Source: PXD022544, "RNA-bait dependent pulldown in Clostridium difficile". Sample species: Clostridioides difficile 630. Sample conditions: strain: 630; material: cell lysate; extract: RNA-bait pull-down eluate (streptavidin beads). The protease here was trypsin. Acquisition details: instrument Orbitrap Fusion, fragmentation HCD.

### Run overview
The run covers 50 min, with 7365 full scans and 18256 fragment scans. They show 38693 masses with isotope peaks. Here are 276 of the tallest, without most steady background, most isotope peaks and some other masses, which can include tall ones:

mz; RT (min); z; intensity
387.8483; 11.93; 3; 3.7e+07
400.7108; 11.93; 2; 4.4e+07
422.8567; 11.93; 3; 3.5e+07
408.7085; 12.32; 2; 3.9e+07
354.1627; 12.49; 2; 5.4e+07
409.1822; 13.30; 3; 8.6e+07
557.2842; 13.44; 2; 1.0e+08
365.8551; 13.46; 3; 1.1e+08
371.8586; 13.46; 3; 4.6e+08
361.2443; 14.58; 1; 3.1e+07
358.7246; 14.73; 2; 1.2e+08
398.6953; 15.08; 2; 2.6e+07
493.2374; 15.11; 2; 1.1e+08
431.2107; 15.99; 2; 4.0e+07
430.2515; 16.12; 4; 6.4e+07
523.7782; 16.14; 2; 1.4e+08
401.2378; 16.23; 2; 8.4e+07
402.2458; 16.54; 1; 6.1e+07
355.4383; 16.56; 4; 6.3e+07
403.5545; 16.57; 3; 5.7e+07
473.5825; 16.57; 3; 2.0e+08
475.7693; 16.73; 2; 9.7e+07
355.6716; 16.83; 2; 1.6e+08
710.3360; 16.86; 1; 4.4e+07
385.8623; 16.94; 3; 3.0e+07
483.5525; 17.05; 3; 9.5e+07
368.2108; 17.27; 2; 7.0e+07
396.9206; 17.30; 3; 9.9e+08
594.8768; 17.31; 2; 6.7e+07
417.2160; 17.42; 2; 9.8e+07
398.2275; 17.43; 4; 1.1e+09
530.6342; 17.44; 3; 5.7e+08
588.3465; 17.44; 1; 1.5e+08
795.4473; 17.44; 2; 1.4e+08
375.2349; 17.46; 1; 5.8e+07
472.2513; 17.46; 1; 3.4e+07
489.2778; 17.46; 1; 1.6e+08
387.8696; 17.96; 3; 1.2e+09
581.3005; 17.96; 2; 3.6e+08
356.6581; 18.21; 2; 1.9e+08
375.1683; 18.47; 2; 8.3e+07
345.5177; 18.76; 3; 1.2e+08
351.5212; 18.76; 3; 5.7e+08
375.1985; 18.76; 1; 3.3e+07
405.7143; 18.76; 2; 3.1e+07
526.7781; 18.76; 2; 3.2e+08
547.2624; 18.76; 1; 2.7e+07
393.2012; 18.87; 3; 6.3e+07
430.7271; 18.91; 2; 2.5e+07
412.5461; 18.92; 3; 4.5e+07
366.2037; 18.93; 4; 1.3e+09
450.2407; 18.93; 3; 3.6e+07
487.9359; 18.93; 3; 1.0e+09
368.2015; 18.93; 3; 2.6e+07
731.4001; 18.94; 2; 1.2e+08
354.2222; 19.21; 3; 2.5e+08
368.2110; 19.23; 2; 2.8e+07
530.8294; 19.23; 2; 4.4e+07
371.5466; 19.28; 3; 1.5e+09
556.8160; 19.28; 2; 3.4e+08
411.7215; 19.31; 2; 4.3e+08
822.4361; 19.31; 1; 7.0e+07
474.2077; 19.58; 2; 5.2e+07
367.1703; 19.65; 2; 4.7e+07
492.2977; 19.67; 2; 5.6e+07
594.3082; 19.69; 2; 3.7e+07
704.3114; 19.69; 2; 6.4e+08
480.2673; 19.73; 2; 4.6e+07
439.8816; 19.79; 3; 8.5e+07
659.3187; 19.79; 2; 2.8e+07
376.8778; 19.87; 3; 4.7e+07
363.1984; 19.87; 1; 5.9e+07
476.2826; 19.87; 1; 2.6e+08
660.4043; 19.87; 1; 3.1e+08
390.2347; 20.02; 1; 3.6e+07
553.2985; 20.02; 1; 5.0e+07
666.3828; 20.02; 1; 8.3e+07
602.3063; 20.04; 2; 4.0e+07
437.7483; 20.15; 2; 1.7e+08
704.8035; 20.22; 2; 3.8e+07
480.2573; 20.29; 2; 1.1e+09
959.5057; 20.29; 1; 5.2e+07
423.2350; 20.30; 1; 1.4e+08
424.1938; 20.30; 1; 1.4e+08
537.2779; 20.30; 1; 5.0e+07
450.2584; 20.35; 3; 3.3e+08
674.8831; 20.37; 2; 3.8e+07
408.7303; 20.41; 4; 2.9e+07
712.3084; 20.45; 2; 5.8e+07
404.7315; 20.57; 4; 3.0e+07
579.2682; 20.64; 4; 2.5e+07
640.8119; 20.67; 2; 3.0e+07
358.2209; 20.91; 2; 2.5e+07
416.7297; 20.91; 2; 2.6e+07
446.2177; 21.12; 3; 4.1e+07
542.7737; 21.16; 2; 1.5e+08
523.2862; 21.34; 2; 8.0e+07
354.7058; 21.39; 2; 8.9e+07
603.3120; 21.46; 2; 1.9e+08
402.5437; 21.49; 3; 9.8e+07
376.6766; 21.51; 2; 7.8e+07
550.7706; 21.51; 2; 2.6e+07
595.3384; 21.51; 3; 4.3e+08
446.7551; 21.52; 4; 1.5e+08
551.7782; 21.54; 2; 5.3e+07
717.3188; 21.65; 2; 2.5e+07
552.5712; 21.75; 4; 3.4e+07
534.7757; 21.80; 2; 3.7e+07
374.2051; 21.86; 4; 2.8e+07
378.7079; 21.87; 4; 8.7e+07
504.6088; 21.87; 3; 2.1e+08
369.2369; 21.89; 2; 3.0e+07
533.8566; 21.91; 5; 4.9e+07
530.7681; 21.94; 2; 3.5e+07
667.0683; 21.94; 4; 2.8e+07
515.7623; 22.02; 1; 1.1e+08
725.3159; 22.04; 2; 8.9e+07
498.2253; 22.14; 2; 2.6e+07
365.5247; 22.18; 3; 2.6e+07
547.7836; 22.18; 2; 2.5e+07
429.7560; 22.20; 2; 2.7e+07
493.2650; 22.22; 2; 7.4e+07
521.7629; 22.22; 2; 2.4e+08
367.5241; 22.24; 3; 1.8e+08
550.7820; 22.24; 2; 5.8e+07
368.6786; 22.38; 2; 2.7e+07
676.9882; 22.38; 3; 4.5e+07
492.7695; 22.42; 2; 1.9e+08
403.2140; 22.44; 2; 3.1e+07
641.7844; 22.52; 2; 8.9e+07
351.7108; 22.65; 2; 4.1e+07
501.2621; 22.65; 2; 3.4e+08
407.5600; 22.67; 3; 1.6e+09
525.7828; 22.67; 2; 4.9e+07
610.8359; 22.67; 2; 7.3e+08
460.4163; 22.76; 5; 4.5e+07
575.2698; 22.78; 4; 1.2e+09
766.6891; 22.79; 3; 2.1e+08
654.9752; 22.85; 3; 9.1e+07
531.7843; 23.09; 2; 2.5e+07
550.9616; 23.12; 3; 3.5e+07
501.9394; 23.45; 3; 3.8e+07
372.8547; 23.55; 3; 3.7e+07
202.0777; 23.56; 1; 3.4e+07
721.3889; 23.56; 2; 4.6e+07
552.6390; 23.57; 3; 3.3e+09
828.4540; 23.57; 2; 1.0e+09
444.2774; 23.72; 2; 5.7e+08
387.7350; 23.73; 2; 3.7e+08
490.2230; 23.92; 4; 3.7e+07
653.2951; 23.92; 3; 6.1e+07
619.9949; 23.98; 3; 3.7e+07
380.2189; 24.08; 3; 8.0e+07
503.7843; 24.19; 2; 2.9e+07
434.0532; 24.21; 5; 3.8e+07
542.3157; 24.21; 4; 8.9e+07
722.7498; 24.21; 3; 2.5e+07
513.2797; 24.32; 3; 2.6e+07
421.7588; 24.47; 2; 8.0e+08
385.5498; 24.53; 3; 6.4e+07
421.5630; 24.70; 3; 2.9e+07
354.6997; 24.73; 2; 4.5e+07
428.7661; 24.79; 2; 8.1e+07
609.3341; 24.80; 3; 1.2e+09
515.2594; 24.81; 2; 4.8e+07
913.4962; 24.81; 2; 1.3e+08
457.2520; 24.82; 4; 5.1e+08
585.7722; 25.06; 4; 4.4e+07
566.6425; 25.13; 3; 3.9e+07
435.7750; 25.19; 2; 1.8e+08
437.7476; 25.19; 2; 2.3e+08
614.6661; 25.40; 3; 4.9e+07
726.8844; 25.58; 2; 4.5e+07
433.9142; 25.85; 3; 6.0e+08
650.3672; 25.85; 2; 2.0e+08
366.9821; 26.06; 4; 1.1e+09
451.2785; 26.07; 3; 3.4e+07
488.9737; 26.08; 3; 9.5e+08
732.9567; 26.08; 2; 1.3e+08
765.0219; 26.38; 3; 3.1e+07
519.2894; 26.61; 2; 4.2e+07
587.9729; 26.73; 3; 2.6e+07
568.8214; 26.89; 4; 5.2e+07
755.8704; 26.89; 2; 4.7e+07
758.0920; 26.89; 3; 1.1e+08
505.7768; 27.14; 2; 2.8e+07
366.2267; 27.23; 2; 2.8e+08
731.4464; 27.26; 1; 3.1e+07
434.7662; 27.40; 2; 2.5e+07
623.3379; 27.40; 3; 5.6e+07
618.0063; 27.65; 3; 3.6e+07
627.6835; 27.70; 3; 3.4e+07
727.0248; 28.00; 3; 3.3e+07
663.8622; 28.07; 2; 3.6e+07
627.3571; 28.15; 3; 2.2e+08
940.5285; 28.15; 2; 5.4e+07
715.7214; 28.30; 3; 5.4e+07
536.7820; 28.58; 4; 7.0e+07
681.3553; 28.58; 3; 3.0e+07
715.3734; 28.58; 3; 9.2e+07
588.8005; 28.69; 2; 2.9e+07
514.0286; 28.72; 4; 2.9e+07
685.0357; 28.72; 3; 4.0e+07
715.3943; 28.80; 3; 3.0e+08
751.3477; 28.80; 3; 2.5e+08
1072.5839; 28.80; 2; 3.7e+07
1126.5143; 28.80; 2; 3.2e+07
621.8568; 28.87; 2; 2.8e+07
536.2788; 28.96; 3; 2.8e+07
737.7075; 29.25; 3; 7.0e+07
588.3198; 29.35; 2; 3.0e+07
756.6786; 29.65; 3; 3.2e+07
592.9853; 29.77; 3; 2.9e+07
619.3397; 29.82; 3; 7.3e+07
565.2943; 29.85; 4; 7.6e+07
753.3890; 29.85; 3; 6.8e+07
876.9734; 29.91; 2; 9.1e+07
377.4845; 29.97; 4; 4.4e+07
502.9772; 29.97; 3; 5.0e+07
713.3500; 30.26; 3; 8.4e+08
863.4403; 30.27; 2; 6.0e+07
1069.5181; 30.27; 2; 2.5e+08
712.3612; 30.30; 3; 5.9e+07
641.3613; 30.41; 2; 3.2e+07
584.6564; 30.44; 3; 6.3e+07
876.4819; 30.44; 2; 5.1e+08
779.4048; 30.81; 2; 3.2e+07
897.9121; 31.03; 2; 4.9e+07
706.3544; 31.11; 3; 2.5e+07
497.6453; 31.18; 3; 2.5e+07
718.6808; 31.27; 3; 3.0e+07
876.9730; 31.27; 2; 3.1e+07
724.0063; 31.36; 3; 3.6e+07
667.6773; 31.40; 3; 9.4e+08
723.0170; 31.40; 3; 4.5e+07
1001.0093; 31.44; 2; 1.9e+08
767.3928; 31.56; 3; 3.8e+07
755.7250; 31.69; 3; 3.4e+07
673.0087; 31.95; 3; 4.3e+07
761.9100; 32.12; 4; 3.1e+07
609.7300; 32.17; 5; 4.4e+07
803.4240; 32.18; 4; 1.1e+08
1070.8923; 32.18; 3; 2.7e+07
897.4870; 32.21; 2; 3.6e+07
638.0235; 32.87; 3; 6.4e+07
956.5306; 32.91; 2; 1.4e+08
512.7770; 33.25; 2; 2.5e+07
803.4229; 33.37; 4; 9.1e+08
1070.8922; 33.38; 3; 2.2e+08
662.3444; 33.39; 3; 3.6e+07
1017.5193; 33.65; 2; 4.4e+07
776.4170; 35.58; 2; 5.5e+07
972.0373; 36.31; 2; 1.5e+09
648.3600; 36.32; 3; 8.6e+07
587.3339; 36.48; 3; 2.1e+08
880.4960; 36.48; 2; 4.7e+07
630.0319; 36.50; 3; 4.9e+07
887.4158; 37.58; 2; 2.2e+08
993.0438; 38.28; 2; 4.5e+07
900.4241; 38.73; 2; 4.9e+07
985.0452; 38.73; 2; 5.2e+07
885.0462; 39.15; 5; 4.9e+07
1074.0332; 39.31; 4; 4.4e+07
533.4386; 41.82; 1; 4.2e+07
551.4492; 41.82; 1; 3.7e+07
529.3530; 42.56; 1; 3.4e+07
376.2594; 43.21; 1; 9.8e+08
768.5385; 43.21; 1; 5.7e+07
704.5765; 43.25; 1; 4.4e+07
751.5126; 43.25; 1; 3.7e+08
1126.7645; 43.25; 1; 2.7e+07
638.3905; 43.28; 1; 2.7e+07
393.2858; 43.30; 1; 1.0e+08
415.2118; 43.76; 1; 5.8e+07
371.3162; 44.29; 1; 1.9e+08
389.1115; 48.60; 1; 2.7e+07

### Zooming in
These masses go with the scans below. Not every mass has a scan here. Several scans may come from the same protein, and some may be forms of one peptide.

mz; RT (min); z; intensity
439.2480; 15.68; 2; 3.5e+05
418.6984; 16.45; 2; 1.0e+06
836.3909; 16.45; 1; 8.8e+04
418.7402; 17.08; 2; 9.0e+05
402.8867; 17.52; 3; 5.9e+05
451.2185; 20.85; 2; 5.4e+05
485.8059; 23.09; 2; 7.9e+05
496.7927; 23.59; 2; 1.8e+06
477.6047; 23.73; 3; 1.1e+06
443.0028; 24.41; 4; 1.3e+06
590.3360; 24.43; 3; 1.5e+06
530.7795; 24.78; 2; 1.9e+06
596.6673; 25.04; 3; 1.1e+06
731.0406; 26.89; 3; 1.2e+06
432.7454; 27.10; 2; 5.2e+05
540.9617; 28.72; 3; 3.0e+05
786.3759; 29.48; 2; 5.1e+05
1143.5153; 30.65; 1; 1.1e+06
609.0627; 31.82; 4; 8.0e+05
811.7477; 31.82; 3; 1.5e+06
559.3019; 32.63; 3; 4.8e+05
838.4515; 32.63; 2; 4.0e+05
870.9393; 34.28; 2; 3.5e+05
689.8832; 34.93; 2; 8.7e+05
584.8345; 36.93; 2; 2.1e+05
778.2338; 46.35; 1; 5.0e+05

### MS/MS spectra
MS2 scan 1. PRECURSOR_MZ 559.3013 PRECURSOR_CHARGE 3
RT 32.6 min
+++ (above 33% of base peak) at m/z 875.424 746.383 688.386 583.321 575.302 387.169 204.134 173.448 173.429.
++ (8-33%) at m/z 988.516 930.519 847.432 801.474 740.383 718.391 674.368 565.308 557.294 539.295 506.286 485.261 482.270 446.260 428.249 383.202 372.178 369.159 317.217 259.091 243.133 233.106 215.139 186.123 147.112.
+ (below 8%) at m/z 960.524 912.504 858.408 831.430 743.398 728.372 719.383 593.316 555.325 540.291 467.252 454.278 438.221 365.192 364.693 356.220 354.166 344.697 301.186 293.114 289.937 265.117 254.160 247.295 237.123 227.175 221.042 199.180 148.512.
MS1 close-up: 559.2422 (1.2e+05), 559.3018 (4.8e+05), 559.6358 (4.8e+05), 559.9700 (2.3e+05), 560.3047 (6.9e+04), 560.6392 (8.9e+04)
Best candidate: RPEVTYELLEELGK (near certain)
Source protein: tRNA uridine 5-carboxymethylaminomethyl modification enzyme MnmG (mnmG, Q181S8)
Fragment matches:
| m/z | ion |
|---|---|
| 147.112 | y1 |
| 186.123 | y2-18 |
| 199.180 | internal LL-28 |
| 204.134 | y2 |
| 215.139 | internal EL-28 |
| 227.175 | internal LL |
| 237.123 | internal TY-28 |
| 243.133 | internal EL |
| 254.160 | b2 |
| 259.091 | internal EE |
| 265.117 | internal TY |
| 293.114 | internal YE |
| 317.217 | y3 |
| 344.697 | y6^2+ |
| 354.166 | internal LEE-18 |
| 356.220 | internal ELL |
| 364.693 | b6-18^2+ |
| 365.192 | b3-18 |
| 372.178 | internal LEE |
| 383.202 | b3 |
| 428.249 | y4-18 |
| 438.221 | b7^2+ |
| 446.260 | y4 |
| 454.278 | a4 |
| 482.270 | b4 |
| 485.261 | internal ELLE |
| 555.325 | a5 |
| 557.294 | y5-18 |
| 565.308 | b5-18 |
| 575.302 | y5 |
| 583.321 | b5 |
| 688.386 | y6 |
| 718.391 | a6 |
| 728.372 | b6-18 |
| 746.383 | b6 |
| 801.474 | y7 |
| 847.432 | a7 |
| 858.408 | b7-17 |
| 875.424 | b7 |
| 912.504 | y8-18 |
| 930.519 | y8 |
| 988.516 | b8 |

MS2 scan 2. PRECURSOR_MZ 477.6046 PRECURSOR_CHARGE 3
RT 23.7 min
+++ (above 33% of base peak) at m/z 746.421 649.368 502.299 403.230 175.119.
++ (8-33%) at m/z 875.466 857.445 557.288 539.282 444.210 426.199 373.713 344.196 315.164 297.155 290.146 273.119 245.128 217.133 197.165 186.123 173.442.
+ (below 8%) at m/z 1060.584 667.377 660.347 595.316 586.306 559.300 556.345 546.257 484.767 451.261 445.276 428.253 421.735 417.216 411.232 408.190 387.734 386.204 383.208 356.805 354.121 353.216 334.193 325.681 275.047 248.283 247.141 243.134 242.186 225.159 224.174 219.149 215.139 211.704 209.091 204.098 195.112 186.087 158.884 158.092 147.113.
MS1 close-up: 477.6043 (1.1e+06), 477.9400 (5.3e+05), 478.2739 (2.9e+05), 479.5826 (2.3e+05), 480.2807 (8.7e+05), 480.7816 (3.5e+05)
Best candidate: KIEGKEPFVLDR (near certain)
Source protein: tRNA uridine 5-carboxymethylaminomethyl modification enzyme MnmG (mnmG, Q181S8)
Fragment matches:
| m/z | ion |
|---|---|
| 158.092 | y1-17 |
| 175.119 | y1 |
| 186.123 | internal GK |
| 215.139 | internal IE-28 |
| 217.133 | internal PF-28 |
| 224.174 | b2-18 |
| 225.159 | b2-17 |
| 242.186 | b2 |
| 243.134 | internal IE |
| 245.128 | internal PF |
| 273.119 | y2-17 |
| 290.146 | y2 |
| 297.155 | internal EGK-18 |
| 315.164 | internal EGK |
| 334.193 | b6-18^2+ |
| 344.196 | internal PFV |
| 353.216 | b3-18 |
| 373.713 | y6^2+ |
| 383.208 | b7-17^2+ |
| 386.204 | y3-17 |
| 403.230 | y3 |
| 428.253 | b4 |
| 444.210 | internal EGKE |
| 502.299 | y4 |
| 556.345 | b5 |
| 586.306 | y10-18^2+ |
| 595.316 | y10^2+ |
| 649.368 | y5 |
| 667.377 | b6-18 |
| 746.421 | y6 |
| 857.445 | y7-18 |
| 875.466 | y7 |
| 1060.584 | y9 |

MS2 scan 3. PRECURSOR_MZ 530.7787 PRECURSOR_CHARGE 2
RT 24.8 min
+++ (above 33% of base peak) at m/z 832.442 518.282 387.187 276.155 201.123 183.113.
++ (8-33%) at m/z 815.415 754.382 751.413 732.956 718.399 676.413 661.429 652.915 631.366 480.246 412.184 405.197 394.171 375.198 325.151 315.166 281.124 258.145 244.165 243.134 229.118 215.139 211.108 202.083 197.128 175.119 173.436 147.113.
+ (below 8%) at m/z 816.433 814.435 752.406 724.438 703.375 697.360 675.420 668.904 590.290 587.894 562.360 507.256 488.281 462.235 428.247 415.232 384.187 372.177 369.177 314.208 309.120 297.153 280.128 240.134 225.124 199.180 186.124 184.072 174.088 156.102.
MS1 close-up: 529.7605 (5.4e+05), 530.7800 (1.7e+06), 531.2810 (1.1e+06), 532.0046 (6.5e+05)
Best candidate: EVNSLLEEK (near certain)
Source protein: tRNA uridine 5-carboxymethylaminomethyl modification enzyme MnmG (mnmG, Q181S8)
Fragment matches:
| m/z | ion |
|---|---|
| 147.113 | y1 |
| 174.088 | internal NS-28 |
| 184.072 | internal NS-18 |
| 201.123 | a2 |
| 202.083 | internal NS |
| 211.108 | b2-18 |
| 215.139 | internal LE-28 |
| 225.124 | internal LE-18 |
| 229.118 | b2 |
| 243.134 | internal LE |
| 258.145 | y2-18 |
| 276.155 | y2 |
| 314.208 | internal SLL |
| 315.166 | a3 |
| 325.151 | b3-18 |
| 372.177 | internal LEE |
| 387.187 | y3-18 |
| 405.197 | y3 |
| 412.184 | b4-18 |
| 428.247 | internal NSLL |
| 518.282 | y4 |
| 631.366 | y5 |
| 718.399 | y6 |
| 814.435 | y7-18 |
| 815.415 | y7-17 |
| 832.442 | y7 |

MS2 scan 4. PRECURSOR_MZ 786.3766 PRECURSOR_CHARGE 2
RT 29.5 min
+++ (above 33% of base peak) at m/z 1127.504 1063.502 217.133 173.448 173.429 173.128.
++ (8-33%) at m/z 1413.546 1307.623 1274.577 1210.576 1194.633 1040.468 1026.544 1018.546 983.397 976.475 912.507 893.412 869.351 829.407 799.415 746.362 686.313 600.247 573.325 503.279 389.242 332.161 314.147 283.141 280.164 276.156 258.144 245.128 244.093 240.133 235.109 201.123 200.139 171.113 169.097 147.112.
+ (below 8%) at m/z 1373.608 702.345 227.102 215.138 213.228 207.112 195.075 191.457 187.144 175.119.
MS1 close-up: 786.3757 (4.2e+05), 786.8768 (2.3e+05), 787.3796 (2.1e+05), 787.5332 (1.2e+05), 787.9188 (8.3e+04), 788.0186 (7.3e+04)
Best candidate: VTPFSFM(ox)NENIEK (near certain)
Source protein: tRNA uridine 5-carboxymethylaminomethyl modification enzyme MnmG (mnmG, Q181S8)
Fragment matches:
| m/z | ion |
|---|---|
| 147.112 | y1 |
| 173.128 | a2 |
| 201.123 | b2 |
| 258.144 | y2-18 |
| 276.156 | y2 |
| 280.164 | b3-18 |
| 314.147 | internal PFS-18 |
| 332.161 | internal PFS |
| 389.242 | y3 |
| 503.279 | y4 |
| 686.313 | y11^2+ |
| 746.362 | y6 |
| 829.407 | y7-64 |
| 893.412 | y7 |
| 976.475 | y8-64 |
| 1040.468 | y8 |
| 1063.502 | y9-64 |
| 1127.504 | y9 |
| 1210.576 | y10-64 |
| 1274.577 | y10 |
| 1307.623 | y11-64 |

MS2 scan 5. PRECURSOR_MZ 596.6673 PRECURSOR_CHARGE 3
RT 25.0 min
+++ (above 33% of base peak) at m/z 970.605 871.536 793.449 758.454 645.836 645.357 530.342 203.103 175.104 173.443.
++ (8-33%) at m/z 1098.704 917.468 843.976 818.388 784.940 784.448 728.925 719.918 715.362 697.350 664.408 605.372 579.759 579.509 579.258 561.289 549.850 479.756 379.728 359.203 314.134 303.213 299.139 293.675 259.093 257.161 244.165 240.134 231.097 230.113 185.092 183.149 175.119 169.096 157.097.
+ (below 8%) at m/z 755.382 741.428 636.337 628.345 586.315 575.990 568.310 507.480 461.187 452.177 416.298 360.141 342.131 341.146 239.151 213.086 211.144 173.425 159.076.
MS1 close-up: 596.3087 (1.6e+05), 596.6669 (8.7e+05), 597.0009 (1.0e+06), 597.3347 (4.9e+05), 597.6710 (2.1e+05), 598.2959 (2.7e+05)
Best candidate: TTEETQKVILDNLKR (near certain)
Source protein: tRNA uridine 5-carboxymethylaminomethyl modification enzyme MnmG (mnmG, Q181S8)
Fragment matches:
| m/z | ion |
|---|---|
| 175.104 | a2 |
| 175.119 | y1 |
| 185.092 | b2-18 |
| 203.103 | b2 |
| 213.086 | internal TE-18 |
| 230.113 | internal TQ |
| 231.097 | internal TE |
| 257.161 | y4-17^2+ |
| 259.093 | internal EE |
| 303.213 | y2 |
| 314.134 | b3-18 |
| 342.131 | internal TEE-18 |
| 360.141 | internal TEE |
| 379.728 | y6^2+ |
| 416.298 | y3 |
| 461.187 | b4 |
| 530.342 | y4 |
| 549.850 | y9^2+ |
| 605.372 | y10-17^2+ |
| 628.345 | y5-17 |
| 664.408 | y11^2+ |
| 719.918 | y12-18^2+ |
| 728.925 | y12^2+ |
| 741.428 | y6-17 |
| 758.454 | y6 |
| 784.448 | y13-18^2+ |
| 784.940 | y13-17^2+ |
| 793.449 | y13^2+ |
| 818.388 | b7 |
| 843.976 | y14^2+ |
| 871.536 | y7 |
| 917.468 | b8 |
| 970.605 | y8 |
| 1098.704 | y9 |

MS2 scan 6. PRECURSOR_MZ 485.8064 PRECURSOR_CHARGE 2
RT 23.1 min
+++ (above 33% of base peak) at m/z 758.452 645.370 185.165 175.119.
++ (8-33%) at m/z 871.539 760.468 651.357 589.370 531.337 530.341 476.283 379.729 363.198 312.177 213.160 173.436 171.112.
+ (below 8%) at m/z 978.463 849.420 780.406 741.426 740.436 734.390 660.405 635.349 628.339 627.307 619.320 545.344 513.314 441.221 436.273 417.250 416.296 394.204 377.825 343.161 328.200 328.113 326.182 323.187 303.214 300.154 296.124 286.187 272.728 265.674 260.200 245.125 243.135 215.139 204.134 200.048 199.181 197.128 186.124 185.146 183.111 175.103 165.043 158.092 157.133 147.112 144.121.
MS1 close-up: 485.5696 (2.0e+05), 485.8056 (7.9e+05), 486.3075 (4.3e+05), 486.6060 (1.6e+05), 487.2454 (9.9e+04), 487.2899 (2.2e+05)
Against scan 5, the neutral mass is about 817.38 Da lighter. The peaks in common include that scan's y1, y2, y3, y4, y6, y6^2+ and y7.
Best candidate: VILDNLKR (near certain)
Source protein: tRNA uridine 5-carboxymethylaminomethyl modification enzyme MnmG (mnmG, Q181S8)
Fragment matches:
| m/z | ion |
|---|---|
| 158.092 | y1-17 |
| 175.119 | y1 |
| 185.165 | a2 |
| 213.160 | b2 |
| 265.674 | y4^2+ |
| 286.187 | y2-17 |
| 303.214 | y2 |
| 323.187 | y5^2+ |
| 343.161 | internal LDN |
| 379.729 | y6^2+ |
| 416.296 | y3 |
| 436.273 | y7^2+ |
| 513.314 | y4-17 |
| 530.341 | y4 |
| 628.339 | y5-17 |
| 645.370 | y5 |
| 740.436 | y6-18 |
| 741.426 | y6-17 |
| 758.452 | y6 |
| 871.539 | y7 |

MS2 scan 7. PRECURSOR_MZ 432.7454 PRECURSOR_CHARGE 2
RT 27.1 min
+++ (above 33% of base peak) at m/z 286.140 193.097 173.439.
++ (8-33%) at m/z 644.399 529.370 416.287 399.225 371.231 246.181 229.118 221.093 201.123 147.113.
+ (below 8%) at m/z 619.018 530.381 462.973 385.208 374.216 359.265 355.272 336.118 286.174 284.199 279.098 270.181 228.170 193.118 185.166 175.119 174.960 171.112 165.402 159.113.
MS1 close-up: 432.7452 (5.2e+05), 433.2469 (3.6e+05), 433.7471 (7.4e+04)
Best candidate: GYDIGLVK (near certain)
Source protein: tRNA uridine 5-carboxymethylaminomethyl modification enzyme MnmG (mnmG, Q181S8)
Fragment matches:
| m/z | ion |
|---|---|
| 147.113 | y1 |
| 171.112 | internal IG |
| 193.097 | a2 |
| 201.123 | internal DI-28 |
| 221.093 | b2 |
| 228.170 | y2-18 |
| 229.118 | internal DI |
| 246.181 | y2 |
| 270.181 | internal GLV |
| 279.098 | internal YD |
| 284.199 | internal IGL |
| 286.140 | internal DIG |
| 336.118 | b3 |
| 359.265 | y3 |
| 399.225 | internal DIGL |
| 416.287 | y4 |
| 529.370 | y5 |
| 644.399 | y6 |

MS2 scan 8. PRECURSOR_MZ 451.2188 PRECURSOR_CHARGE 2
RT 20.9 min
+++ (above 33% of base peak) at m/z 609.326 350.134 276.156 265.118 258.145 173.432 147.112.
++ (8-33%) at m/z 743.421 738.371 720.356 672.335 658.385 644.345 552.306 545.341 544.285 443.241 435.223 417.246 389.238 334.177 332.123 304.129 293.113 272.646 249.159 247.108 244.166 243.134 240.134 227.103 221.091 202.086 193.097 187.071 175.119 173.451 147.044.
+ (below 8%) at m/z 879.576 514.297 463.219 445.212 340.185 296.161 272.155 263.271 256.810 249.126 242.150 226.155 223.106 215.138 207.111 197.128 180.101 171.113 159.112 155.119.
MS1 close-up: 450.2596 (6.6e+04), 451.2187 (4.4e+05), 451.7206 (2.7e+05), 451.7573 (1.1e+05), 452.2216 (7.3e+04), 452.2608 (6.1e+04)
Best candidate: YEGYIEK (near certain)
Source protein: tRNA uridine 5-carboxymethylaminomethyl modification enzyme MnmG (mnmG, Q181S8)
Fragment matches:
| m/z | ion |
|---|---|
| 147.112 | y1 |
| 187.071 | internal EG |
| 193.097 | internal GY-28 |
| 215.138 | internal IE-28 |
| 221.091 | internal GY |
| 243.134 | internal IE |
| 258.145 | y2-18 |
| 265.118 | a2 |
| 276.156 | y2 |
| 293.113 | b2 |
| 296.161 | y5-18^2+ |
| 332.123 | b3-18 |
| 334.177 | internal GYI |
| 350.134 | b3 |
| 389.238 | y3 |
| 463.219 | internal EGYI |
| 552.306 | y4 |
| 609.326 | y5 |
| 720.356 | y6-18 |
| 738.371 | y6 |

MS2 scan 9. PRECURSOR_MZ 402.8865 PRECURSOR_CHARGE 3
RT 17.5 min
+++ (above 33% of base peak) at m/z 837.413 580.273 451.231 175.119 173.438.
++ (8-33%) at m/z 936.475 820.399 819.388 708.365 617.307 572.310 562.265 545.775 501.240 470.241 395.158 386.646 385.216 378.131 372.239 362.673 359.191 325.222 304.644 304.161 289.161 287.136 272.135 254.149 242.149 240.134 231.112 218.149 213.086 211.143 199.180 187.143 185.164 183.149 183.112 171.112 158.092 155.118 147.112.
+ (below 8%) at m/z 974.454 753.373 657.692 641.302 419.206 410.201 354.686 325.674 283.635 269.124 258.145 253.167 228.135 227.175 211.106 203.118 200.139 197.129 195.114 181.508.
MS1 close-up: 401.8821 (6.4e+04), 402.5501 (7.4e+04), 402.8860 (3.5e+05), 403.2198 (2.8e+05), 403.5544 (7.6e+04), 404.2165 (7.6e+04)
Best candidate: KAAVEKEFER (near certain)
Source protein: tRNA uridine 5-carboxymethylaminomethyl modification enzyme MnmG (mnmG, Q181S8)
Fragment matches:
| m/z | ion |
|---|---|
| 158.092 | y1-17 |
| 171.112 | internal AV |
| 175.119 | y1 |
| 183.112 | b2-17 |
| 200.139 | b2 |
| 240.134 | internal EK-18 |
| 242.149 | internal AAV |
| 253.167 | b3-18 |
| 254.149 | b3-17 |
| 258.145 | internal EK |
| 287.136 | y2-17 |
| 304.161 | y2 |
| 354.686 | y5^2+ |
| 410.201 | y6-18^2+ |
| 419.206 | y6^2+ |
| 451.231 | y3 |
| 562.265 | y4-18 |
| 580.273 | y4 |
| 708.365 | y5 |
| 819.388 | y6-18 |
| 837.413 | y6 |
| 936.475 | y7 |

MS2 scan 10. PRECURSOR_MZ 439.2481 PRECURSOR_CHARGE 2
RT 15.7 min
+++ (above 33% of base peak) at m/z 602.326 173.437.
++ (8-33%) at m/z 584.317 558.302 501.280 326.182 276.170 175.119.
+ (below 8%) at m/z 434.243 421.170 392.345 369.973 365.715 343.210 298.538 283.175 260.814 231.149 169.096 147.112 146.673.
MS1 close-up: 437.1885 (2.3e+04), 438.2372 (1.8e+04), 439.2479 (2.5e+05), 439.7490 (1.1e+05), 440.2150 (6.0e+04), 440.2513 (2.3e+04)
Best candidate: FKTGTPAR (near certain)
Source protein: tRNA uridine 5-carboxymethylaminomethyl modification enzyme MnmG (mnmG, Q181S8)
Fragment matches:
| m/z | ion |
|---|---|
| 169.096 | internal PA |
| 175.119 | y1 |
| 276.170 | b2 |
| 326.182 | y3-17 |
| 343.210 | y3 |
| 365.715 | y7^2+ |
| 434.243 | b4 |
| 501.280 | y5 |
| 584.317 | y6-18 |
| 602.326 | y6 |

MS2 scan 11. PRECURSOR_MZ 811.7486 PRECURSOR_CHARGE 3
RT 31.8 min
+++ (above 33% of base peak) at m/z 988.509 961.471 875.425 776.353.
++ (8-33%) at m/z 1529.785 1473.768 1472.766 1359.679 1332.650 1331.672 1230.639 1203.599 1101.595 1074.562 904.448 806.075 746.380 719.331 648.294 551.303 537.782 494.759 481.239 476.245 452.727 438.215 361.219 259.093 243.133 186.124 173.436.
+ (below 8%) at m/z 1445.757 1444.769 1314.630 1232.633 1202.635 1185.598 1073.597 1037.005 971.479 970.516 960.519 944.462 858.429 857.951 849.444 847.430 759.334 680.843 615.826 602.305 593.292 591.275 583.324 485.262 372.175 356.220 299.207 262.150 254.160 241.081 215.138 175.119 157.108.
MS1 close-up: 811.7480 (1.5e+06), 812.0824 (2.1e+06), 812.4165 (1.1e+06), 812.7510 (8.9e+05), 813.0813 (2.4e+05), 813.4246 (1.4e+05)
Against scan 1, the neutral mass is about 757.34 Da heavier. Shared peaks include that scan's b2, b5, b6, b7, b7^2+ and b8. Shifted by that mass: scan 1's y1 to 904.448 (y9 here), y2 to 961.471 (y10 here), y3 to 1074.562 (y11 here), y4 to 1203.599 (y12 here), y5 to 1332.650 (y13 here).
Best candidate: RPEVTYELLEELGKGAGDDVSR (near certain)
Source protein: tRNA uridine 5-carboxymethylaminomethyl modification enzyme MnmG (mnmG, Q181S8)
Fragment matches:
| m/z | ion |
|---|---|
| 157.108 | y1-18 |
| 175.119 | y1 |
| 186.124 | internal GK |
| 215.138 | internal EL-28 |
| 241.081 | internal EE-18 |
| 243.133 | internal EL |
| 254.160 | b2 |
| 259.093 | internal EE |
| 262.150 | y2 |
| 299.207 | internal LGK |
| 356.220 | internal ELL |
| 361.219 | y3 |
| 372.175 | internal LEE |
| 438.215 | b7^2+ |
| 452.727 | y9^2+ |
| 476.245 | y4 |
| 481.239 | y10^2+ |
| 485.262 | internal ELLE |
| 494.759 | b8^2+ |
| 537.782 | y11^2+ |
| 551.303 | b9^2+ |
| 583.324 | b5 |
| 591.275 | y5 |
| 593.292 | y12-18^2+ |
| 602.305 | y12^2+ |
| 615.826 | b10^2+ |
| 648.294 | y6 |
| 719.331 | y7 |
| 746.380 | b6 |
| 759.334 | y8-17 |
| 776.353 | y8 |
| 806.075 | precursor-17^3+ |
| 847.430 | a7 |
| 849.444 | b15-17^2+ |
| 857.951 | b15^2+ |
| 875.425 | b7 |
| 904.448 | y9 |
| 960.519 | a8 |
| 961.471 | y10 |
| 971.479 | b8-17 |
| 988.509 | b8 |
| 1037.005 | b19^2+ |
| 1073.597 | a9 |
| 1074.562 | y11 |
| 1101.595 | b9 |
| 1185.598 | y12-18 |
| 1202.635 | a10 |
| 1203.599 | y12 |
| 1230.639 | b10 |
| 1314.630 | y13-18 |
| 1332.650 | y13 |
| 1359.679 | b11 |
| 1444.769 | a12 |
| 1472.766 | b12 |
| 1473.768 | b12 isotope |
| 1529.785 | b13 |

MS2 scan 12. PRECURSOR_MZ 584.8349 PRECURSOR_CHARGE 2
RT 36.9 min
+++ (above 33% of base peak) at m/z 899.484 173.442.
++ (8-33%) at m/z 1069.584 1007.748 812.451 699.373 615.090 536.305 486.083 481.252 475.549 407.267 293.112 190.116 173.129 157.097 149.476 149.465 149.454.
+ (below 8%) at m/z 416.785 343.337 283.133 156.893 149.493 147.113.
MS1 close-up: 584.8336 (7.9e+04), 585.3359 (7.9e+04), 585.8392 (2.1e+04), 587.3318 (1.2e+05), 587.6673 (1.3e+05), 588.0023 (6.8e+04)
Best candidate: VGISLYEFLK (near certain)
Source protein: tRNA uridine 5-carboxymethylaminomethyl modification enzyme MnmG (mnmG, Q181S8)
Fragment matches:
| m/z | ion |
|---|---|
| 147.113 | y1 |
| 157.097 | b2 |
| 407.267 | y3 |
| 536.305 | y4 |
| 699.373 | y5 |
| 812.451 | y6 |
| 899.484 | y7 |
| 1069.584 | y9 |

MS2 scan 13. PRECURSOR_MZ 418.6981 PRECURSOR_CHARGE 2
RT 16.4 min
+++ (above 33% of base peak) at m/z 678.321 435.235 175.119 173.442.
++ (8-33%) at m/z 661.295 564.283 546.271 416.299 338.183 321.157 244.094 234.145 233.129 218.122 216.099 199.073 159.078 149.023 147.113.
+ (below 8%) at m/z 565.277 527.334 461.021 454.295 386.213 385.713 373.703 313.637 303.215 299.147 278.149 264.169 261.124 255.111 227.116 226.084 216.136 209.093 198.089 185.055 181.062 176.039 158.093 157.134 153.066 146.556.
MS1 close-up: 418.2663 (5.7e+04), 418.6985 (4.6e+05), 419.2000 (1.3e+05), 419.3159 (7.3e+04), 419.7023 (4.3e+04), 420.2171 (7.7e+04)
Best candidate: GTNEPYR (near certain)
Source protein: tRNA uridine 5-carboxymethylaminomethyl modification enzyme MnmG (mnmG, Q181S8)
Fragment matches:
| m/z | ion |
|---|---|
| 158.093 | y1-17 |
| 159.078 | b2 |
| 175.119 | y1 |
| 198.089 | internal TN-18 |
| 216.099 | internal TN |
| 226.084 | internal NE-18 |
| 233.129 | internal PY-28 |
| 244.094 | internal NE |
| 255.111 | b3-18 |
| 261.124 | internal PY |
| 321.157 | y2-17 |
| 338.183 | y2 |
| 435.235 | y3 |
| 546.271 | y4-18 |
| 564.283 | y4 |
| 661.295 | y5-17 |
| 678.321 | y5 |

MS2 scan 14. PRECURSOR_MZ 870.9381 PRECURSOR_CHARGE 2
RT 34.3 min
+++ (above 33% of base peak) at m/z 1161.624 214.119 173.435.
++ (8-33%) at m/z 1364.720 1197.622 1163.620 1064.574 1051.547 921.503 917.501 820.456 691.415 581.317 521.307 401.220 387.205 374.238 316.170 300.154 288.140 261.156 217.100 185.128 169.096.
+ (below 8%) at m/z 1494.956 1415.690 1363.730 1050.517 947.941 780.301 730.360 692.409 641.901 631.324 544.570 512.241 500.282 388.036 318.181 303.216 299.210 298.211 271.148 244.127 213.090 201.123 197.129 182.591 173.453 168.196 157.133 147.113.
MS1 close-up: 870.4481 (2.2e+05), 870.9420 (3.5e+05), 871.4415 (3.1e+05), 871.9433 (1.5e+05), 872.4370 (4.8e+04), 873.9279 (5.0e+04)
Best candidate: unknown
Part of the spectrum fits: AAALDTFETEGLFLNK, charge 2, m/z 870.45; its peaks: y1 147.113, b3 214.119, y2 261.156, y3 374.238, y4 521.307, y6 691.415, y7 820.456, y8 921.503, y10 1197.622

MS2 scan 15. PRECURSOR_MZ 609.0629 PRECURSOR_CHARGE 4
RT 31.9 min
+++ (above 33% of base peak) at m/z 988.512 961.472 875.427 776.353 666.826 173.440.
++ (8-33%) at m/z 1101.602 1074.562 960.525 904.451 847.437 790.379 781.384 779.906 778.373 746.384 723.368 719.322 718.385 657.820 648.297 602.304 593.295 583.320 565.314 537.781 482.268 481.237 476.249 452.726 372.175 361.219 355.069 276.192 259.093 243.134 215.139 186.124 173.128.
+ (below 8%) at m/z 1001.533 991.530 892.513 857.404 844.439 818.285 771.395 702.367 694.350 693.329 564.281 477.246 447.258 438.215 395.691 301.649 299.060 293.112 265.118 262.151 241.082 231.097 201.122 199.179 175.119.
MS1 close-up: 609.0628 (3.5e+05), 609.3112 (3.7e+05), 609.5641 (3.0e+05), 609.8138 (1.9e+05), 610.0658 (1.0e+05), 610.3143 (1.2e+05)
Same neutral mass as scan 11, at another charge and at about the same time. Recurring here: scan 11's y8, y9, y9^2+, y10, y10^2+, y11, y11^2+ and y12^2+.
Best candidate: RPEVTYELLEELGKGAGDDVSR (near certain)
Source protein: tRNA uridine 5-carboxymethylaminomethyl modification enzyme MnmG (mnmG, Q181S8)
Fragment matches:
| m/z | ion |
|---|---|
| 173.128 | internal VT-28 |
| 175.119 | y1 |
| 186.124 | internal GK |
| 201.122 | internal VT |
| 215.139 | internal EL-28 |
| 231.097 | internal EE-28 |
| 241.082 | internal EE-18 |
| 243.134 | internal EL |
| 259.093 | internal EE |
| 262.151 | y2 |
| 265.118 | internal TY |
| 293.112 | internal YE |
| 361.219 | y3 |
| 372.175 | internal LEE |
| 438.215 | b7^2+ |
| 452.726 | y9^2+ |
| 476.249 | y4 |
| 481.237 | y10^2+ |
| 482.268 | b4 |
| 537.781 | y11^2+ |
| 565.314 | b5-18 |
| 583.320 | b5 |
| 593.295 | y12-18^2+ |
| 602.304 | y12^2+ |
| 648.297 | y6 |
| 657.820 | y13-18^2+ |
| 666.826 | y13^2+ |
| 718.385 | a6 |
| 719.322 | y7 |
| 723.368 | y14^2+ |
| 746.384 | b6 |
| 771.395 | y15-17^2+ |
| 776.353 | y8 |
| 779.906 | y15^2+ |
| 844.439 | y16^2+ |
| 847.437 | a7 |
| 857.404 | b7-18 |
| 875.427 | b7 |
| 904.451 | y9 |
| 961.472 | y10 |
| 988.512 | b8 |
| 1074.562 | y11 |
| 1101.602 | b9 |

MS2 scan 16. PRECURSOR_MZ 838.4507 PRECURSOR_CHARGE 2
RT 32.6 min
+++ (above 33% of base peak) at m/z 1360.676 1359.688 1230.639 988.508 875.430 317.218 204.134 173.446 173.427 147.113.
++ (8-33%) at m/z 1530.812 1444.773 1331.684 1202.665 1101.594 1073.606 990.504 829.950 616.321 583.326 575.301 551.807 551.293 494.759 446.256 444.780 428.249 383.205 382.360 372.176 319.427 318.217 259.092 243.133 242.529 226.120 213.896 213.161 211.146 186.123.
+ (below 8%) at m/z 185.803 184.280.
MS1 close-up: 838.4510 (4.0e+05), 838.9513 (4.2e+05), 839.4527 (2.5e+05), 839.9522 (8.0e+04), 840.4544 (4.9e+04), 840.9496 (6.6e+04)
The same neutral mass as scan 1, in a different charge state and at about the same time. Shared peaks include that scan's b5, b7, b8, y1, y2, y3, y4 and y5.
Best candidate: RPEVTYELLEELGK (near certain)
Source protein: tRNA uridine 5-carboxymethylaminomethyl modification enzyme MnmG (mnmG, Q181S8)
Fragment matches:
| m/z | ion |
|---|---|
| 147.113 | y1 |
| 186.123 | y2-18 |
| 204.134 | y2 |
| 243.133 | internal EL |
| 259.092 | internal EE |
| 317.218 | y3 |
| 372.176 | internal LEE |
| 383.205 | b3 |
| 428.249 | y4-18 |
| 446.256 | y4 |
| 494.759 | b8^2+ |
| 551.293 | b9^2+ |
| 575.301 | y5 |
| 583.326 | b5 |
| 829.950 | precursor-17^2+ |
| 875.430 | b7 |
| 988.508 | b8 |
| 1073.606 | a9 |
| 1101.594 | b9 |
| 1230.639 | b10 |
| 1331.684 | a11 |
| 1359.688 | b11 |

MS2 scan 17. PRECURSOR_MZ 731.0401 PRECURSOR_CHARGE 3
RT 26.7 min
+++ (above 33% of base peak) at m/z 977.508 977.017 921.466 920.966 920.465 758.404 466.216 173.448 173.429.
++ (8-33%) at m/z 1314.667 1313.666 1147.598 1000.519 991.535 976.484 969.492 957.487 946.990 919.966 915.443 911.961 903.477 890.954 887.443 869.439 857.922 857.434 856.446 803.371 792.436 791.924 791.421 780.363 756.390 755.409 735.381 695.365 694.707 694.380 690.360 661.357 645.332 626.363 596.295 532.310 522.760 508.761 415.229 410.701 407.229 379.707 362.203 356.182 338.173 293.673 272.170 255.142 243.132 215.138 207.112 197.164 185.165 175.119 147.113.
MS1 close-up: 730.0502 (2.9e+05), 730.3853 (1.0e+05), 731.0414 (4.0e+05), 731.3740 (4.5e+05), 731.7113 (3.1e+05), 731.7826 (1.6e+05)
Best candidate: FSDKTSHQLFIEPEGLNTK (near certain)
Source protein: tRNA uridine 5-carboxymethylaminomethyl modification enzyme MnmG (mnmG, Q181S8)
Fragment matches:
| m/z | ion |
|---|---|
| 147.113 | y1 |
| 207.112 | a2 |
| 362.203 | y3 |
| 379.707 | y7^2+ |
| 466.216 | b8^2+ |
| 522.760 | b9^2+ |
| 532.310 | y5 |
| 596.295 | b10^2+ |
| 661.357 | y6 |
| 758.404 | y7 |
| 803.371 | b7 |
| 857.434 | y15^2+ |
| 869.439 | y8-18 |
| 887.443 | y8 |
| 915.443 | b16^2+ |
| 1000.519 | y9 |
| 1147.598 | y10 |

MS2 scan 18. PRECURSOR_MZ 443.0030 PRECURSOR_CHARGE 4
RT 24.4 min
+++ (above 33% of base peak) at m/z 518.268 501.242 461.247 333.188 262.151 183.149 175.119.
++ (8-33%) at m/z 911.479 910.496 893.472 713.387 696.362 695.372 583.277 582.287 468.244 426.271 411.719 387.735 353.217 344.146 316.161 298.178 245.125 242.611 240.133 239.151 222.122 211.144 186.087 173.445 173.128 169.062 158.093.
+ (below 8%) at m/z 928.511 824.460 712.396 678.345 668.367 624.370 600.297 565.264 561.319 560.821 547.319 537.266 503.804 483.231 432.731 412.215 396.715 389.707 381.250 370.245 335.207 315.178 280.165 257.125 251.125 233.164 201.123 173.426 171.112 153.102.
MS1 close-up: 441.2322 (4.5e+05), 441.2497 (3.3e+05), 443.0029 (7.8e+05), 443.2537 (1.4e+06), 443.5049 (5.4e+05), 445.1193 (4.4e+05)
Best candidate: QKLDDIKPISIGQASR (near certain)
Source protein: tRNA uridine 5-carboxymethylaminomethyl modification enzyme MnmG (mnmG, Q181S8)
Fragment matches:
| m/z | ion |
|---|---|
| 158.093 | y1-17 |
| 171.112 | internal IG |
| 173.128 | internal IS-28 |
| 175.119 | y1 |
| 183.149 | internal PI-28 |
| 186.087 | internal GQ |
| 201.123 | internal IS |
| 211.144 | internal PI |
| 222.122 | y4-18^2+ |
| 239.151 | b2-18 |
| 240.133 | b2-17 |
| 245.125 | y2-17 |
| 251.125 | y5-17^2+ |
| 257.125 | internal GQA |
| 262.151 | y2 |
| 280.165 | internal PIS-18 |
| 298.178 | internal PIS |
| 315.178 | y3-18 |
| 316.161 | y3-17 |
| 333.188 | y3 |
| 344.146 | internal LDD |
| 353.217 | b3-17 |
| 370.245 | b3 |
| 426.271 | internal KPIS |
| 461.247 | y4 |
| 468.244 | b4-17 |
| 501.242 | y5-17 |
| 518.268 | y5 |
| 560.821 | b10-18^2+ |
| 561.319 | b10-17^2+ |
| 582.287 | b5-18 |
| 583.277 | b5-17 |
| 600.297 | b5 |
| 695.372 | b6-18 |
| 696.362 | b6-17 |
| 713.387 | b6 |

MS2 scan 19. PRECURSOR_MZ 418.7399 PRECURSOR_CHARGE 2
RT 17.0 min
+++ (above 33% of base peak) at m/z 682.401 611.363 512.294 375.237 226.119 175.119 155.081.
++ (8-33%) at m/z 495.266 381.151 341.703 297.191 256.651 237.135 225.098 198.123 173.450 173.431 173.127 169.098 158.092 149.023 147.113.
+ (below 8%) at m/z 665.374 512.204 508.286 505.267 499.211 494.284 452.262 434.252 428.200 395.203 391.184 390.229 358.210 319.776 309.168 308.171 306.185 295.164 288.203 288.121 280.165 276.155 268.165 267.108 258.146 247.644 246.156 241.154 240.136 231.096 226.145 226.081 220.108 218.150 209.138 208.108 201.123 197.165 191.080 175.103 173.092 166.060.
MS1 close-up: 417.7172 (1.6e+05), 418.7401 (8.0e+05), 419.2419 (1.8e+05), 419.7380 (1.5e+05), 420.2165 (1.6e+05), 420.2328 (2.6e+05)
Best candidate: GPAVHSLR (near certain)
Source protein: tRNA uridine 5-carboxymethylaminomethyl modification enzyme MnmG (mnmG, Q181S8)
Fragment matches:
| m/z | ion |
|---|---|
| 155.081 | b2 |
| 158.092 | y1-17 |
| 169.098 | internal PA |
| 173.127 | internal SL-28 |
| 175.119 | y1 |
| 198.123 | a3 |
| 201.123 | internal SL |
| 208.108 | b3-18 |
| 209.138 | internal VH-28 |
| 225.098 | internal HS |
| 226.119 | b3 |
| 237.135 | internal VH |
| 247.644 | y4-18^2+ |
| 256.651 | y4^2+ |
| 268.165 | internal PAV |
| 288.203 | y2 |
| 306.185 | y5^2+ |
| 308.171 | internal AVH |
| 341.703 | y6^2+ |
| 358.210 | y3-17 |
| 375.237 | y3 |
| 390.229 | y7^2+ |
| 395.203 | internal AVHS |
| 494.284 | y4-18 |
| 495.266 | y4-17 |
| 512.294 | y4 |
| 611.363 | y5 |
| 665.374 | y6-17 |
| 682.401 | y6 |

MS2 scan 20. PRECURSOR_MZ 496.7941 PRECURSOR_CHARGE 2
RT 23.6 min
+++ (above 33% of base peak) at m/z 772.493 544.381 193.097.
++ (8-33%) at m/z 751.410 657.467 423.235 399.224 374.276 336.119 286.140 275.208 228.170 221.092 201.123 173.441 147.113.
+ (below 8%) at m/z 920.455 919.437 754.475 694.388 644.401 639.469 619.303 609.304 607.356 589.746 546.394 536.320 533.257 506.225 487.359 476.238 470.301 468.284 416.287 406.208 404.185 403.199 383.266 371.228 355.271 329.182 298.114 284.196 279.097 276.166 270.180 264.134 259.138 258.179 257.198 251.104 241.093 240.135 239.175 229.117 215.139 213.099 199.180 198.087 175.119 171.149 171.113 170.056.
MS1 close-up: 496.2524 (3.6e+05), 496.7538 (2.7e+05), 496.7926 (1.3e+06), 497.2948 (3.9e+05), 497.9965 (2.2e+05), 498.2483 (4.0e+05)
Against scan 7, this peptide measures about 128.10 Da heavier. Recurring here: that scan's b2, b3 and y1. Moved by the same mass: that scan's y2 to 374.276 (y3 here), y3 to 487.359 (y4 here), y4 to 544.381 (y5 here), y5 to 657.467 (y6 here), y6 to 772.493 (y7 here).
Best candidate: GYDIGLVKK (near certain)
Source protein: tRNA uridine 5-carboxymethylaminomethyl modification enzyme MnmG (mnmG, Q181S8)
Fragment matches:
| m/z | ion |
|---|---|
| 147.113 | y1 |
| 171.113 | internal IG |
| 193.097 | a2 |
| 201.123 | internal DI-28 |
| 221.092 | b2 |
| 228.170 | internal VK |
| 229.117 | internal DI |
| 251.104 | internal YD-28 |
| 257.198 | y2-18 |
| 258.179 | y2-17 |
| 270.180 | internal GLV |
| 275.208 | y2 |
| 279.097 | internal YD |
| 284.196 | internal IGL |
| 286.140 | internal DIG |
| 336.119 | b3 |
| 374.276 | y3 |
| 383.266 | internal IGLV |
| 399.224 | internal DIGL |
| 468.284 | y8^2+ |
| 487.359 | y4 |
| 506.225 | b5 |
| 544.381 | y5 |
| 619.303 | b6 |
| 657.467 | y6 |
| 754.475 | y7-18 |
| 772.493 | y7 |

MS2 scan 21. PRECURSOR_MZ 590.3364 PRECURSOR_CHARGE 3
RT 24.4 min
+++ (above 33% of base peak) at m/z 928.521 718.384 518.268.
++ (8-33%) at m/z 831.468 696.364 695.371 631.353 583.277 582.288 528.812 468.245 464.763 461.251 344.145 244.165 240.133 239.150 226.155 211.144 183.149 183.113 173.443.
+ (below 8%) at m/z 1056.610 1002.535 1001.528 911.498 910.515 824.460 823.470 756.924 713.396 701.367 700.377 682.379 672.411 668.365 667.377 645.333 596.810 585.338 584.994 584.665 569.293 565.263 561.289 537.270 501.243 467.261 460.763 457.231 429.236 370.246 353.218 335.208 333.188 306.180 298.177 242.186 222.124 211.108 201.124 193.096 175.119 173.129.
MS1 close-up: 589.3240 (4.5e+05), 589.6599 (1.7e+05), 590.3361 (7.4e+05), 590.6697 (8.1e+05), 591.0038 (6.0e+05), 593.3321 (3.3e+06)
The same neutral mass as scan 18, at another charge and at about the same time. Shared peaks include that scan's b3, y1, y3, y4 and y5.
Best candidate: QKLDDIKPISIGQASR (near certain)
Source protein: tRNA uridine 5-carboxymethylaminomethyl modification enzyme MnmG (mnmG, Q181S8)
Fragment matches:
| m/z | ion |
|---|---|
| 173.129 | internal IS-28 |
| 175.119 | y1 |
| 183.113 | internal IS-18 |
| 183.149 | internal PI-28 |
| 201.124 | internal IS |
| 211.144 | internal PI |
| 222.124 | y4-18^2+ |
| 226.155 | internal KP |
| 239.150 | b2-18 |
| 240.133 | b2-17 |
| 242.186 | internal KL |
| 298.177 | internal PIS |
| 333.188 | y3 |
| 344.145 | internal LDD |
| 353.218 | b3-17 |
| 370.246 | b3 |
| 457.231 | internal LDDI |
| 460.763 | b8-18^2+ |
| 461.251 | y4 |
| 464.763 | y9^2+ |
| 467.261 | b4-18 |
| 468.245 | b4-17 |
| 501.243 | y5-17 |
| 518.268 | y5 |
| 528.812 | y10^2+ |
| 582.288 | b5-18 |
| 583.277 | b5-17 |
| 584.665 | precursor-17^3+ |
| 631.353 | y6 |
| 695.371 | b6-18 |
| 700.377 | y13^2+ |
| 718.384 | y7 |
| 756.924 | y14^2+ |
| 823.470 | b7-18 |
| 831.468 | y8 |
| 910.515 | y9-18 |
| 911.498 | y9-17 |
| 928.521 | y9 |
| 1056.610 | y10 |

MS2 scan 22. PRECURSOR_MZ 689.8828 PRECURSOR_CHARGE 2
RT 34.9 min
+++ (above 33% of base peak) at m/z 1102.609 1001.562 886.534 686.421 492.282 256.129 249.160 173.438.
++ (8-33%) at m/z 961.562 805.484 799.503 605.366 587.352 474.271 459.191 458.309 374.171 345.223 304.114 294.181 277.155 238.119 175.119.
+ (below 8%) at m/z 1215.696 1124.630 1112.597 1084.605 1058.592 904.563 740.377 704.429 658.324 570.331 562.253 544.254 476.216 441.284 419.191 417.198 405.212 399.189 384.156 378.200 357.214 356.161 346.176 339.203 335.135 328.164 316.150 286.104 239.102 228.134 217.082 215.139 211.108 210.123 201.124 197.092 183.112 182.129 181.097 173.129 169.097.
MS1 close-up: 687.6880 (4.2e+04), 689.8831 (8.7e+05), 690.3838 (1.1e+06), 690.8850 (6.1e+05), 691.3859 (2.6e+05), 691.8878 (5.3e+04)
Best candidate: YLTDSLVELGLR (near certain)
Source protein: tRNA uridine 5-carboxymethylaminomethyl modification enzyme MnmG (mnmG, Q181S8)
Fragment matches:
| m/z | ion |
|---|---|
| 173.129 | internal SL-28 |
| 175.119 | y1 |
| 183.112 | internal SL-18 |
| 201.124 | internal SL |
| 215.139 | internal LT |
| 217.082 | internal TD |
| 249.160 | a2 |
| 277.155 | b2 |
| 286.104 | internal TDS-18 |
| 304.114 | internal TDS |
| 316.150 | internal DSL |
| 345.223 | y3 |
| 378.200 | b3 |
| 417.198 | internal LTDS |
| 441.284 | y4-17 |
| 458.309 | y4 |
| 492.282 | y9-18^2+ |
| 562.253 | b5-18 |
| 587.352 | y5 |
| 686.421 | y6 |
| 799.503 | y7 |
| 886.534 | y8 |
| 1001.562 | y9 |
| 1084.605 | y10-18 |
| 1102.609 | y10 |
| 1215.696 | y11 |

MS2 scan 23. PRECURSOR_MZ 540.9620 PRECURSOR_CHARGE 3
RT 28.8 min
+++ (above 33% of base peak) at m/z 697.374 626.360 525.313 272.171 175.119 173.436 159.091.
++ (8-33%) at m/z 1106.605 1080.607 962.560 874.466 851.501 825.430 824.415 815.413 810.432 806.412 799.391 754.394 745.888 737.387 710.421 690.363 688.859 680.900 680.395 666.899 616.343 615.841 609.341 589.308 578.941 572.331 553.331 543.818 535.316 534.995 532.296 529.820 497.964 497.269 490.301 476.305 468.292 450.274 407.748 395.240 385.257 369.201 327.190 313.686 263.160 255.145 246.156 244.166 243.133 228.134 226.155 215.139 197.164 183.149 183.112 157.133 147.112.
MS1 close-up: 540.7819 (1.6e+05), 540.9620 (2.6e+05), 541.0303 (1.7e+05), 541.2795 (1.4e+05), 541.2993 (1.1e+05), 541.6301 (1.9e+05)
Best candidate: INYSSIEGLRLEAR (near certain)
Source protein: tRNA uridine 5-carboxymethylaminomethyl modification enzyme MnmG (mnmG, Q181S8)
Fragment matches:
| m/z | ion |
|---|---|
| 175.119 | y1 |
| 228.134 | b2 |
| 246.156 | y2 |
| 313.686 | y5-18^2+ |
| 407.748 | y7^2+ |
| 572.331 | y10^2+ |
| 615.841 | y11^2+ |
| 616.343 | y11^2+ isotope |
| 688.859 | y12-17^2+ |
| 697.374 | y12^2+ |
| 745.888 | y13-17^2+ |
| 754.394 | y13^2+ |

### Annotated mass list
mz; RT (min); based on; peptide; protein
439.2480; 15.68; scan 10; FKTGTPAR; mnmG
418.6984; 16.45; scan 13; GTNEPYR; mnmG
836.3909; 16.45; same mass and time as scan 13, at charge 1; GTNEPYR; mnmG
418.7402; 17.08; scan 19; GPAVHSLR; mnmG
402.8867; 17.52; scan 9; KAAVEKEFER; mnmG
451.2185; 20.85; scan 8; YEGYIEK; mnmG
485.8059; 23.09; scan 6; VILDNLKR; mnmG
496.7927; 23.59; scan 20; GYDIGLVKK; mnmG
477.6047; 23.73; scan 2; KIEGKEPFVLDR; mnmG
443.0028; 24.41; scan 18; QKLDDIKPISIGQASR; mnmG
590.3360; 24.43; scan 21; QKLDDIKPISIGQASR; mnmG
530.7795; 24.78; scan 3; EVNSLLEEK; mnmG
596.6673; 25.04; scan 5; TTEETQKVILDNLKR; mnmG
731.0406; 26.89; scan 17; FSDKTSHQLFIEPEGLNTK; mnmG
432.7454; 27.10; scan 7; GYDIGLVK; mnmG
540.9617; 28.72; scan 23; INYSSIEGLRLEAR; mnmG
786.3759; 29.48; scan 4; VTPFSFM(ox)NENIEK; mnmG
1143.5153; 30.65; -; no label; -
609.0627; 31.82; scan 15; RPEVTYELLEELGKGAGDDVSR; mnmG
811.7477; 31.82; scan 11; RPEVTYELLEELGKGAGDDVSR; mnmG
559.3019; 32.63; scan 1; RPEVTYELLEELGK; mnmG
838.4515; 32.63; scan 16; RPEVTYELLEELGK; mnmG
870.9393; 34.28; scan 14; no label; -
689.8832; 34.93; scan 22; YLTDSLVELGLR; mnmG
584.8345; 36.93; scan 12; VGISLYEFLK; mnmG
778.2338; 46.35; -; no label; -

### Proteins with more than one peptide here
- Scans 1, 2, 3, 4, 5, 6, 7, 8, 9, 10, 11, 12, 13, 15, 16, 17, 18, 19, 20, 21, 22 and 23: 19 peptides of tRNA uridine 5-carboxymethylaminomethyl modification enzyme MnmG (mnmG, Q181S8). These scans cover residues 91-98, 184-195, 199-206, 226-238, 248-262, 288-306, 395-406, 422-428, 453-461, 471-480, 490-498, 505-536, 548-554 and 574-603 of its 631 residues.